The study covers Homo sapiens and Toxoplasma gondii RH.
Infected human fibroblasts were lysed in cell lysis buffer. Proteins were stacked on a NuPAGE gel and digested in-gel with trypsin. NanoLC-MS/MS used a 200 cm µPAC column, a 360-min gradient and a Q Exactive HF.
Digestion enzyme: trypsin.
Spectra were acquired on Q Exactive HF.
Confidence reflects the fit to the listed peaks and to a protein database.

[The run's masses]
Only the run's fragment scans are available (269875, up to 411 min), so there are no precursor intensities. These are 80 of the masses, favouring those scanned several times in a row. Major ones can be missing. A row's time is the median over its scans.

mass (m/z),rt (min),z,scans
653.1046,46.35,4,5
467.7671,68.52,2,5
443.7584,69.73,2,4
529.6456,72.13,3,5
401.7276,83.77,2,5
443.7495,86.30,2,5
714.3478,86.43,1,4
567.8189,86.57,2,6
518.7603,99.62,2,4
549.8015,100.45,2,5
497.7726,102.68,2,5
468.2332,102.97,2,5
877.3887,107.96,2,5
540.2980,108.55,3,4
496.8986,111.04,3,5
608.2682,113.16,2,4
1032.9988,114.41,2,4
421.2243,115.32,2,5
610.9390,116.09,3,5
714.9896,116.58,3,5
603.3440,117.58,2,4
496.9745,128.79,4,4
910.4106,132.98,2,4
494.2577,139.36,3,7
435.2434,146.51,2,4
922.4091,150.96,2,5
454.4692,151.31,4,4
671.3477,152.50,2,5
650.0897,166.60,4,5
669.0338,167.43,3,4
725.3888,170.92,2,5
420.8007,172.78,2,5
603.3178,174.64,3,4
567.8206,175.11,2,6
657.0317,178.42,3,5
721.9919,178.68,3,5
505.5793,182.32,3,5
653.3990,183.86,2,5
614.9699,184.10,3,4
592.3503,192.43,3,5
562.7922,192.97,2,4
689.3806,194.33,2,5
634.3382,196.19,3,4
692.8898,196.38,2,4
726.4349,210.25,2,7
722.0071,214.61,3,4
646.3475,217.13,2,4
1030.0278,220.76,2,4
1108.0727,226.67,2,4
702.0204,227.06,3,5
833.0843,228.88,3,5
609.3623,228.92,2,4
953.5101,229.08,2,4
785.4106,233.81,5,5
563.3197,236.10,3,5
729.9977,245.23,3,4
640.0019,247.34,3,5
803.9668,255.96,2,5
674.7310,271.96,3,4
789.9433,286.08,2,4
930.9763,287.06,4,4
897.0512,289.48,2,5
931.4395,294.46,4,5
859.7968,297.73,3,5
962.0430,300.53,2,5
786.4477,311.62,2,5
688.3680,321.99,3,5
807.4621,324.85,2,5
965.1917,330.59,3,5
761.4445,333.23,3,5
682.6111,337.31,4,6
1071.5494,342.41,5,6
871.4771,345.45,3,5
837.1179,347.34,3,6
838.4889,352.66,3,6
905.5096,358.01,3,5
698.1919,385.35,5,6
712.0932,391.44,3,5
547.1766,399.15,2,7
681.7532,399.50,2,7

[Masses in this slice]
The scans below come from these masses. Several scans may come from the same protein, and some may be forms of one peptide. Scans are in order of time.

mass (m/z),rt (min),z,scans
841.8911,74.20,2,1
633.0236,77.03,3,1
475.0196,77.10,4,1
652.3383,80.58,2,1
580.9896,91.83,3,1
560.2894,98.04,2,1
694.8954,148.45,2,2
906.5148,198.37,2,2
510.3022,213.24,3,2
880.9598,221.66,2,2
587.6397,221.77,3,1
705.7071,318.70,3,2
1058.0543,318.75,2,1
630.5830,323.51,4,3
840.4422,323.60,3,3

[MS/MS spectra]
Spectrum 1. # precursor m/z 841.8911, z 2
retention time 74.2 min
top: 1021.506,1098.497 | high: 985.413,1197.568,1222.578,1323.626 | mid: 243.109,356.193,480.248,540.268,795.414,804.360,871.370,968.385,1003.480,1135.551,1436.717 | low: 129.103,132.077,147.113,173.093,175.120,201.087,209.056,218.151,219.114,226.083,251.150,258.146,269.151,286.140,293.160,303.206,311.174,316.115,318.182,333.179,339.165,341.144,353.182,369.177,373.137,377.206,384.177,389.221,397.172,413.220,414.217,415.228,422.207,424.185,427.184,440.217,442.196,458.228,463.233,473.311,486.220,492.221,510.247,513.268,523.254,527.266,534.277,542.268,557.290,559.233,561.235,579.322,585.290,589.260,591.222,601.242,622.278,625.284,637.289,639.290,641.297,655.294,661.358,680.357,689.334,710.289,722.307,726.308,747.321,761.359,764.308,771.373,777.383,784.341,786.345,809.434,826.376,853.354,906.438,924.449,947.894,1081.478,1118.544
Top candidate: AEDGLVLNSEDYTEK
How sure: secure
Fragment matches:
129.103 → y1-H2O
147.113 → y1
173.093 → a2
201.087 → b2
258.146 → y2-H2O
286.140 → internal DGL
316.115 → b3
373.137 → b4
377.206 → y3
427.184 → y7-H2O++
458.228 → a5
486.220 → b5
540.268 → y4
585.290 → b6
637.289 → y5-H2O
655.294 → y5
680.357 → b7-H2O
784.341 → y6
853.354 → y7-H2O
871.370 → y7
968.385 → y8-NH3
985.413 → y8
1081.478 → y9-NH3
1098.497 → y9
1197.568 → y10

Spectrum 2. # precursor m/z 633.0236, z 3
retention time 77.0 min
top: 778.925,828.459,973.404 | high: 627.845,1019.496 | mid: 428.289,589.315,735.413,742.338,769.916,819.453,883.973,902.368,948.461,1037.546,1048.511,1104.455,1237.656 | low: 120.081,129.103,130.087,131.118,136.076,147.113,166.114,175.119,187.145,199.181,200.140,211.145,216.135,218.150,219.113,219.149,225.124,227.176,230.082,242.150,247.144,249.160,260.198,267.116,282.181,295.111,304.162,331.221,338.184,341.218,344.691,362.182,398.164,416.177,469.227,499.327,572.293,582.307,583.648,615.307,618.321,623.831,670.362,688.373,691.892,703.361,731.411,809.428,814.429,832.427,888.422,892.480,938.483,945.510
Top candidate: IQVSSKPIQLDEIDRR
How sure: secure
Fragment matches:
166.114 → y2++
175.119 → y1
211.145 → internal PI
216.135 → internal SK
225.124 → b2-NH3
242.150 → b2
331.221 → y2
341.218 → b3
344.691 → y5++
627.845 → y10++
670.362 → y5-H2O
688.373 → y5
691.892 → y11++
735.413 → y12++
769.916 → y13-H2O++
778.925 → y13++
819.453 → y14-H2O++
828.459 → y14++
883.973 → y15-NH3++
892.480 → y15++
1237.656 → y10-NH3
Probably co-isolated: VFAGC(cam)LDNTIR, charge 2, m/z 633.32; its peaks: b2 247.144, y5 618.321, y6 731.411, y8 948.461, y9 1019.496

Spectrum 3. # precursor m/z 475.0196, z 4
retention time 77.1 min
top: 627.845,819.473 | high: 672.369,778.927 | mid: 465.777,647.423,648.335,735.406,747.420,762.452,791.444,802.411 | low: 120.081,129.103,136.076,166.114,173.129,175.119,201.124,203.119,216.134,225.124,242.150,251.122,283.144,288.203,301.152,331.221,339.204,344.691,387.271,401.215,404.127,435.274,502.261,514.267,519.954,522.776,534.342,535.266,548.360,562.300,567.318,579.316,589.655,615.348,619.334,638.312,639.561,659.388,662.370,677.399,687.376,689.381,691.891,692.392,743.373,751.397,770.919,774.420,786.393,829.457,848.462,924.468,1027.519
Same neutral mass as scan 2, in a different charge state and at about the same time. The peaks in common include scan 2's y1, y2, y2++, y5++, y10++, y11++, y12++ and y13++.
Top candidate: IQVSSKPIQLDEIDRR
How sure: secure
Fragment matches:
166.114 → y2++
175.119 → y1
225.124 → b2-NH3
242.150 → b2
331.221 → y2
339.204 → internal PIQ
344.691 → y5++
514.267 → y8-NH3++
522.776 → y8++
567.318 → internal PIQLD
579.316 → y9++
619.334 → y10-NH3++
627.845 → y10++
691.891 → y11++
735.406 → y12++
778.927 → y13++
1027.519 → y8-NH3
Probably co-isolated: FMGLTPER, charge 2, m/z 475.74; its peaks: y3 401.215, y4 502.261, y5 615.348, y6 672.369

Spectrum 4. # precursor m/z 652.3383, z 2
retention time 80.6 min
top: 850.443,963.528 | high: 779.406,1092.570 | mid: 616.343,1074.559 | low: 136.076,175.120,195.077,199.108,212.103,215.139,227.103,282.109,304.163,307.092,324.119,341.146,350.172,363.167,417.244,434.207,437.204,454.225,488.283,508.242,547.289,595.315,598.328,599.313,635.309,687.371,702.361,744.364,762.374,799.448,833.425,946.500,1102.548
Top candidate: NPELAYQALER
How sure: secure
Fragment matches:
136.076 → imm. Y
175.120 → y1
195.077 → b2-NH3
199.108 → internal PE-CO
212.103 → b2
227.103 → internal PE
304.163 → y2
324.119 → b3-NH3
341.146 → b3
363.167 → internal AYQ
417.244 → y3
434.207 → internal AYQA
437.204 → b4-NH3
488.283 → y4
508.242 → b5-NH3
595.315 → y10++
598.328 → y5-H2O
599.313 → y5-NH3
616.343 → y5
762.374 → y6-NH3
779.406 → y6
833.425 → y7-NH3
850.443 → y7
946.500 → y8-NH3
963.528 → y8
1074.559 → y9-H2O
1092.570 → y9

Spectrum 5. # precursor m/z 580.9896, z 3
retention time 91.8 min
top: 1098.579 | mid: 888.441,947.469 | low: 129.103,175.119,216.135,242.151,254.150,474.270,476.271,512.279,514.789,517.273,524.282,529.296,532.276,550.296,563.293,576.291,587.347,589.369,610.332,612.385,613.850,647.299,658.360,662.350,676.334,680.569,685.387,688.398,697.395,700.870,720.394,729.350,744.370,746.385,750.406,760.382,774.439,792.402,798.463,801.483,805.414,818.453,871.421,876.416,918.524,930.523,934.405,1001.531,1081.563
Relative to scan 2, the neutral mass is about 156.10 Da lighter. Shared peaks include scan 2's b2 and y1. Shifted by that mass, divided by the ion's charge: that scan's y5 to 532.276 (y4 here), y11++ to 613.850 (y10++ here), y13++ to 700.870 (y12++ here), y14++ to 750.406 (y13++ here).
Top candidate: IQVSSKPIQLDEIDR
How sure: secure
Fragment matches:
175.119 → y1
216.135 → internal SK
242.151 → b2
532.276 → y4
613.850 → y10++
647.299 → y5
700.870 → y12++
750.406 → y13++
760.382 → y6
871.421 → y7-NH3
888.441 → y7
1001.531 → y8
1081.563 → y9-NH3
1098.579 → y9

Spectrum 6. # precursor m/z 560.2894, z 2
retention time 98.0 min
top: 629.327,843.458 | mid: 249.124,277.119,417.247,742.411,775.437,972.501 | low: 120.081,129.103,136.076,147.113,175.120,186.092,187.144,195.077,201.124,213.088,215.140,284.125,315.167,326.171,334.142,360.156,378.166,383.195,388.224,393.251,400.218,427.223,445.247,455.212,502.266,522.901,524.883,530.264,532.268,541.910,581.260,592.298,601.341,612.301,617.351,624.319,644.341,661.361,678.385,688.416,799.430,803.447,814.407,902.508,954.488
Top candidate: FETLPDLER
How sure: secure
Fragment matches:
120.081 → imm. F
175.120 → y1
187.144 → internal TL-CO
213.088 → internal PD
215.140 → internal TL
249.124 → a2
277.119 → b2
315.167 → y5++
326.171 → internal LPD
360.156 → b3-H2O
378.166 → b3
400.218 → y3-NH3
417.247 → y3
427.223 → internal TLPD
455.212 → internal PDLE
532.268 → y4
612.301 → y5-NH3
629.327 → y5
742.411 → y6
843.458 → y7
954.488 → y8-H2O
972.501 → y8

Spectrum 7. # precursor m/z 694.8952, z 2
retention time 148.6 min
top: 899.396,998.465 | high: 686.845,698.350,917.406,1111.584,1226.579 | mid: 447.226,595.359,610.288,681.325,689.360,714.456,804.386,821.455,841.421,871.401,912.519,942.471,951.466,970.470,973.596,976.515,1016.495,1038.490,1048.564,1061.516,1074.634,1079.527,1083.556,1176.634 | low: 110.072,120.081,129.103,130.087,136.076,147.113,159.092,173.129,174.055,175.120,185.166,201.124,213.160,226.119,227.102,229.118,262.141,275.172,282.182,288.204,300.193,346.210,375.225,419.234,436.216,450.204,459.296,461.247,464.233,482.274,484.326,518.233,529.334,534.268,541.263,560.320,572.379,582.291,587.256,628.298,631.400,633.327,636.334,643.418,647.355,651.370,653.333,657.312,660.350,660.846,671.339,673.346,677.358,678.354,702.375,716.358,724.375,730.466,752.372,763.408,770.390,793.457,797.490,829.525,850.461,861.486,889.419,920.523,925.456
Top candidate: VISLDM(ox)AALIAGAK
How sure: probable
Fragment matches:
129.103 → y1-H2O
130.087 → y1-NH3
147.113 → y1
185.166 → a2
201.124 → y2-NH3
213.160 → b2
275.172 → y3
282.182 → b3-H2O
300.193 → b3
346.210 → y4
459.296 → y5
572.379 → y6
643.418 → y7
714.456 → y8
797.490 → y9-CH4SO
861.486 → y9
912.519 → y10-CH4SO
976.515 → y10
1176.634 → y12

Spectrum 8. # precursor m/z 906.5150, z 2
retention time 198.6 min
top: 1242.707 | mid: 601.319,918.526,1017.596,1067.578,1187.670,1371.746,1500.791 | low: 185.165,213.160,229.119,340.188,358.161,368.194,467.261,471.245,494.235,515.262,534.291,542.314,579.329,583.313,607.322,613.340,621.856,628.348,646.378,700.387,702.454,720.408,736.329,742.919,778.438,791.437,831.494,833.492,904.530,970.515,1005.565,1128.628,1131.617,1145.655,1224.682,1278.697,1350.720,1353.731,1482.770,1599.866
Top candidate: VLVEEPQVSETISILR
How sure: secure
Fragment matches:
185.165 → a2
213.160 → b2
358.161 → internal VEE
471.245 → internal LVEE
613.340 → y11-NH3++
621.856 → y11++
702.454 → y6
831.494 → y7
918.526 → y8
1017.596 → y9
1128.628 → y10-NH3
1145.655 → y10
1242.707 → y11
1353.731 → y12-H2O
1371.746 → y12
1482.770 → y13-H2O
1500.791 → y13
1599.866 → y14
Probably co-isolated: LDAGHIILATGSEASPLPGNVVPIDEK, charge 3, m/z 905.15; its peaks: b2 229.119, b5 494.235, y5 601.319, b6 607.322, y6 700.387, b7 720.408, b8 833.492, b9 904.530, y9 970.515, y10 1067.578

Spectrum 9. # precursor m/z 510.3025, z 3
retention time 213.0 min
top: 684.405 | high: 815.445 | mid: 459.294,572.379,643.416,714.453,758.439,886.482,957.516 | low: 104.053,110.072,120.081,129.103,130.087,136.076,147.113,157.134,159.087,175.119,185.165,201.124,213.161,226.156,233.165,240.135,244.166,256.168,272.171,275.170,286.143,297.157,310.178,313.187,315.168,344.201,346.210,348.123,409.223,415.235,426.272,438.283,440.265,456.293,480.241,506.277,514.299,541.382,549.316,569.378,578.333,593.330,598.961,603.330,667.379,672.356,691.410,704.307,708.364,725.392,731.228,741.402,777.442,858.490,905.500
Compared with scan 7, this peptide measures about 140.11 Da heavier. Shared peaks include that scan's y1, y3, y4, y5, y6, y7 and y8.
Top candidate: RVISLDMAALIAGAK
How sure: secure
Fragment matches:
104.053 → imm. M
129.103 → y1-H2O
130.087 → y1-NH3
147.113 → y1
185.165 → internal VI-CO
201.124 → y2-NH3
213.161 → internal VI
256.168 → internal AAL
275.170 → y3
313.187 → internal IAGA
346.210 → y4
438.283 → b4-H2O
456.293 → b4
459.294 → y5
541.382 → a5
569.378 → b5
572.379 → y6
643.416 → y7
667.379 → b6-NH3
684.405 → b6
714.453 → y8
815.445 → b7
858.490 → a8
886.482 → b8
957.516 → b9

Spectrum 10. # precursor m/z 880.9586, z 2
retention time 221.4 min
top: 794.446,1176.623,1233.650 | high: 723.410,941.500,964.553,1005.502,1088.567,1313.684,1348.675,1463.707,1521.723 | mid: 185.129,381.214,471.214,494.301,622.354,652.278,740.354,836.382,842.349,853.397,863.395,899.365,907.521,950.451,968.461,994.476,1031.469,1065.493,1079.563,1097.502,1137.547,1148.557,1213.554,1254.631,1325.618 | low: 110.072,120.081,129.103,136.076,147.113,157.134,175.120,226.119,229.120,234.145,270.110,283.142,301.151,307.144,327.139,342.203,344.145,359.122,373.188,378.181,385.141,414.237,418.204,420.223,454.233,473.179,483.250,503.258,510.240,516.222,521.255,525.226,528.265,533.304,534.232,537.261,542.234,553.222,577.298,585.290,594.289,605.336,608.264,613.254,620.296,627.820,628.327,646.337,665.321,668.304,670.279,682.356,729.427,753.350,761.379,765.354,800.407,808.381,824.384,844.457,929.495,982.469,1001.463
Top candidate: ALLDDGPDGLATQIFSK
How sure: secure
Fragment matches:
120.081 → imm. F
129.103 → y1-H2O
147.113 → y1
157.134 → a2
185.129 → b2
229.120 → internal LD
234.145 → y2
270.110 → internal DGP
283.142 → internal ATQ-H2O
301.151 → internal ATQ
342.203 → internal LLD
344.145 → internal LDD
381.214 → y3
414.237 → internal LATQ
454.233 → internal PDGLA
494.301 → y4
528.265 → b5
585.290 → b6
605.336 → y5-NH3
622.354 → y5
723.410 → y6
794.446 → y7
836.382 → b9-H2O
907.521 → y8
964.553 → y9
1079.563 → y10
1176.623 → y11
1233.650 → y12
1348.675 → y13
1463.707 → y14

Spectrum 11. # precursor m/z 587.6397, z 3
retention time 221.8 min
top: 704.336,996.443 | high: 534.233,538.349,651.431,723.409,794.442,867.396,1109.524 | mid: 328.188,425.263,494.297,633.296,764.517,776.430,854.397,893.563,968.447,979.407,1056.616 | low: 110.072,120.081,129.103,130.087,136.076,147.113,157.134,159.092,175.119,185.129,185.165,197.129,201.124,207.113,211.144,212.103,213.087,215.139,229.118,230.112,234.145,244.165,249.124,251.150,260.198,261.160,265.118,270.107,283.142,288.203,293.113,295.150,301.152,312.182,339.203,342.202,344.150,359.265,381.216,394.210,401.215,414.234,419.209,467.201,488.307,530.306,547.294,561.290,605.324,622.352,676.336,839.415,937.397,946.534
Same neutral mass as scan 10, in a different charge state and at about the same time. The peaks in common include that scan's b2, y1, y2, y3, y4, y5, y6 and y7.
Top candidate: ALLDDGPDGLATQIFSK
How sure: secure
Fragment matches:
120.081 → imm. F
129.103 → y1-H2O
130.087 → y1-NH3
147.113 → y1
157.134 → a2
185.129 → b2
234.145 → y2
270.107 → internal DGP
283.142 → internal ATQ-H2O
301.152 → internal ATQ
342.202 → internal LLD
381.216 → y3
414.234 → internal LATQ
494.297 → y4
605.324 → y5-NH3
622.352 → y5
723.409 → y6
776.430 → y7-H2O
794.442 → y7
854.397 → b9
946.534 → y9-H2O
Probably co-isolated: RFDDVAYELLLLHR, charge 3, m/z 587.32; its peaks: y1 175.119, y3 425.263, b4 534.233, y4 538.349, b5 633.296, y5 651.431, b6 704.336, y6 764.517, b7 867.396, y7 893.563, b8 996.443, y8 1056.616, b9 1109.524

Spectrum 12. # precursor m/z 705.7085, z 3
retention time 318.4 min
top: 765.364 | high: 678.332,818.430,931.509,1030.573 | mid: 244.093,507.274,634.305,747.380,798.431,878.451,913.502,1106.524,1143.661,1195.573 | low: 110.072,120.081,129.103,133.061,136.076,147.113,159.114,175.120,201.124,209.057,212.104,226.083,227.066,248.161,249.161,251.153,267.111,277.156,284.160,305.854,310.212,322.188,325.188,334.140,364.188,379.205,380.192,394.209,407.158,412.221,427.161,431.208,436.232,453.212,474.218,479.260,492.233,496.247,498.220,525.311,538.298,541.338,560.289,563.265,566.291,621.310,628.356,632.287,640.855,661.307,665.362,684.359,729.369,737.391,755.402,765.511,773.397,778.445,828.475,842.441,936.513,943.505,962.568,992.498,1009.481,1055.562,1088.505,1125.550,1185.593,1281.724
Top candidate: DQYLSVEHLVLALAAEDTK
How sure: secure
Fragment matches:
110.072 → imm. H
129.103 → y1-H2O
136.076 → imm. Y
147.113 → y1
226.083 → b2-H2O
227.066 → b2-NH3
244.093 → b2
248.161 → y2
364.188 → internal YLS
380.192 → internal EHL
407.158 → b3
453.212 → internal SVEH
474.218 → y4-H2O
479.260 → internal VEHL
492.233 → y4
507.274 → y10-NH3++
563.265 → y5
634.305 → y6
640.855 → y12++
729.369 → y7-H2O
747.380 → y7
798.431 → y15++
818.430 → y8
913.502 → y9-H2O
931.509 → y9
936.513 → y17++
1030.573 → y10
1143.661 → y11

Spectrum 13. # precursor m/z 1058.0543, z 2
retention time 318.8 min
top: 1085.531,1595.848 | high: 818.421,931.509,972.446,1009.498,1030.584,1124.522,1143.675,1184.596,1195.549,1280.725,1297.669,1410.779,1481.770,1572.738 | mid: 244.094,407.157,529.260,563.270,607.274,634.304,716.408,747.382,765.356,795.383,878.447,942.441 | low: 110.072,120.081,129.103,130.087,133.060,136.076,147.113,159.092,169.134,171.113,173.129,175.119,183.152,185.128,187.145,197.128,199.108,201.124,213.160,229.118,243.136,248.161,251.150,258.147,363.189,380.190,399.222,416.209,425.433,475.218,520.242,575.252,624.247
Same neutral mass as scan 12, in a different charge state and at about the same time. Recurring here: scan 12's y2, y5, y6, y7, y8, y9, y10 and y11.
Top candidate: DQYLSVEHLVLALAAEDTK
How sure: secure
Fragment matches:
110.072 → imm. H
129.103 → y1-H2O
130.087 → y1-NH3
136.076 → imm. Y
147.113 → y1
173.129 → internal LS-CO
185.128 → internal LA
201.124 → internal LS
213.160 → internal LV
229.118 → internal VE
244.094 → b2
248.161 → y2
251.150 → internal HL
363.189 → y3
407.157 → b3
520.242 → b4
563.270 → y5
607.274 → b5
634.304 → y6
747.382 → y7
818.421 → y8
931.509 → y9
972.446 → b8
1030.584 → y10
1085.531 → b9
1143.675 → y11
1184.596 → b10
1280.725 → y12
1297.669 → b11
Probably co-isolated: AGTLSITEFADMLSGNAGGFR, charge 2, m/z 1058.02; its peaks: y1 175.119, y9 878.447, y10 1009.498, y11 1124.522, y12 1195.549

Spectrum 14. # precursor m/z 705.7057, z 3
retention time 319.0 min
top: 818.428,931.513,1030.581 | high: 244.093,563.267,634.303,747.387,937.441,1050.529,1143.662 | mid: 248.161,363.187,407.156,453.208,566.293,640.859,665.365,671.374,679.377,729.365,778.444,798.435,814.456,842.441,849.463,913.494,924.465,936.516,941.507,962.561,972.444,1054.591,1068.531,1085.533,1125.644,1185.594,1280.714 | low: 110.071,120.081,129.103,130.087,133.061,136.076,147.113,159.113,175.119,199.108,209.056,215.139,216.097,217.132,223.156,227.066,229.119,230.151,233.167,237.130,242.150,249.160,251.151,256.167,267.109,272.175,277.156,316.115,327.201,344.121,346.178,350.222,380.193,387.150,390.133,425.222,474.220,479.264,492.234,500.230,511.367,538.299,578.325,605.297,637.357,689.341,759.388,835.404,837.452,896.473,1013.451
The same neutral mass as scan 13, in a different charge state and at about the same time. Shared peaks include that scan's y5, y6, y7, y8, y9, y10, y11 and y12.
Top candidate: DQYLSVEHLVLALAAEDTK
How sure: secure
Fragment matches:
110.071 → imm. H
129.103 → y1-H2O
130.087 → y1-NH3
136.076 → imm. Y
147.113 → y1
216.097 → a2
223.156 → internal HL-CO
227.066 → b2-NH3
229.119 → internal VE
230.151 → y2-H2O
244.093 → b2
248.161 → y2
249.160 → internal YL-CO
251.151 → internal HL
256.167 → internal ALA
267.109 → internal EH
277.156 → internal YL
316.115 → internal AED
327.201 → internal ALAA
363.187 → y3
380.193 → internal EHL
387.150 → internal AAED
390.133 → b3-NH3
407.156 → b3
453.208 → internal SVEH
474.220 → y4-H2O
479.264 → internal VEHL
492.234 → y4
563.267 → y5
634.303 → y6
640.859 → y12++
747.387 → y7
798.435 → y15++
818.428 → y8
913.494 → y9-H2O
931.513 → y9
936.516 → y17++
972.444 → b8
1030.581 → y10
1085.533 → b9
1125.644 → y11-H2O
1143.662 → y11
1280.714 → y12

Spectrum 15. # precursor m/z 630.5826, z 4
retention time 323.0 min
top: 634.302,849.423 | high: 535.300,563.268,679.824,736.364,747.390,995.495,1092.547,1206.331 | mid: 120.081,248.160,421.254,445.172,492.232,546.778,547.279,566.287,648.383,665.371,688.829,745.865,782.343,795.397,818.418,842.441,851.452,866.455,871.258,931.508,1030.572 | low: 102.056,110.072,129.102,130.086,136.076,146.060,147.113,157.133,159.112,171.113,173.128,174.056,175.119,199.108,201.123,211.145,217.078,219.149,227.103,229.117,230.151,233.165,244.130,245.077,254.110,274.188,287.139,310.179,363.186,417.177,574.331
Against scan 12, the neutral mass is about 404.20 Da heavier. Recurring here: that scan's y2, y4, y5, y6, y7, y8, y9 and y10.
Top candidate: EFKDQYLSVEHLVLALAAEDTK
How sure: secure
Fragment matches:
102.056 → a1
110.072 → imm. H
120.081 → imm. F
129.102 → y1-H2O
130.086 → y1-NH3
136.076 → imm. Y
147.113 → y1
173.128 → internal LS-CO
201.123 → internal LS
229.117 → internal VE
230.151 → y2-H2O
244.130 → internal KD
245.077 → internal ED
248.160 → y2
363.186 → y3
492.232 → y4
546.778 → b9-H2O++
563.268 → y5
634.302 → y6
679.824 → b11-H2O++
688.829 → b11++
736.364 → b12-H2O++
747.390 → y7
818.418 → y8
842.441 → b14-H2O++
851.452 → b14++
931.508 → y9
1030.572 → y10
1092.547 → b9-H2O

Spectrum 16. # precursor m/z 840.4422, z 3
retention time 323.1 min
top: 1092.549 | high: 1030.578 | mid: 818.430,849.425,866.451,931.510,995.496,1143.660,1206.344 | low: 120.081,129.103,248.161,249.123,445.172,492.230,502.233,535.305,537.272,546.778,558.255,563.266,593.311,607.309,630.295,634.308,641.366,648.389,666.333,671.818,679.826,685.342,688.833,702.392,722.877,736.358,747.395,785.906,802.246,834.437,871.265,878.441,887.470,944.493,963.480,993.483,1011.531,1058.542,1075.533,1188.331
The same neutral mass as scan 15, in a different charge state and at about the same time. The peaks in common include scan 15's y2, y4, y5, y6, y7, y8, y9 and y10.
Top candidate: EFKDQYLSVEHLVLALAAEDTK
How sure: probable
Fragment matches:
120.081 → imm. F
129.103 → y1-H2O
248.161 → y2
249.123 → a2
492.230 → y4
502.233 → b4-H2O
546.778 → b9-H2O++
563.266 → y5
630.295 → b5-H2O
634.308 → y6
679.826 → b11-H2O++
688.833 → b11++
736.358 → b12-H2O++
747.395 → y7
785.906 → b13-H2O++
818.430 → y8
834.437 → p-H2O+++
878.441 → b15-NH3++
931.510 → y9
993.483 → b8-H2O
1030.578 → y10
1092.549 → b9-H2O
1143.660 → y11

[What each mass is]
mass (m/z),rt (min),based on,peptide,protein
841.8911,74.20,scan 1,AEDGLVLNSEDYTEK,Putative ClpB (A0A7J6KGD7)
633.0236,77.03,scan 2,IQVSSKPIQLDEIDRR,Putative ClpB (A0A7J6KGD7)
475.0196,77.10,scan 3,IQVSSKPIQLDEIDRR,Putative ClpB (A0A7J6KGD7)
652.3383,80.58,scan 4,NPELAYQALER,Putative ClpB (A0A7J6KGD7)
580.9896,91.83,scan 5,IQVSSKPIQLDEIDR,Putative ClpB (A0A7J6KGD7)
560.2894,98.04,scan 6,FETLPDLER,Putative ClpB (A0A7J6KGD7)
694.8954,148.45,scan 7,VISLDM(ox)AALIAGAK,Putative ClpB (A0A7J6KGD7)
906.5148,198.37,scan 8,VLVEEPQVSETISILR,Putative ClpB (A0A7J6KGD7)
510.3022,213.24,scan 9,RVISLDMAALIAGAK,Putative ClpB (A0A7J6KGD7)
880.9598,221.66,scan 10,ALLDDGPDGLATQIFSK,Putative ClpB (A0A7J6KGD7)
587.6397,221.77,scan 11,ALLDDGPDGLATQIFSK,Putative ClpB (A0A7J6KGD7)
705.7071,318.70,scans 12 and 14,DQYLSVEHLVLALAAEDTK,Putative ClpB (A0A7J6KGD7)
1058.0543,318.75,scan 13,DQYLSVEHLVLALAAEDTK,Putative ClpB (A0A7J6KGD7)
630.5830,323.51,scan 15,EFKDQYLSVEHLVLALAAEDTK,Putative ClpB (A0A7J6KGD7)
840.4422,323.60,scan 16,EFKDQYLSVEHLVLALAAEDTK,Putative ClpB (A0A7J6KGD7)

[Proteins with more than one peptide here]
- Scans 1, 2, 3, 4, 5, 6, 7, 8, 9, 10, 11, 12, 13, 14, 15 and 16: 11 peptides of Putative ClpB (TGRH88_005800, A0A7J6KGD7, Toxoplasma gondii). These scans cover residues 139-153, 181-197, 246-267, 300-310, 383-397, 485-500, 552-567 and 657-665 of its 1022 residues.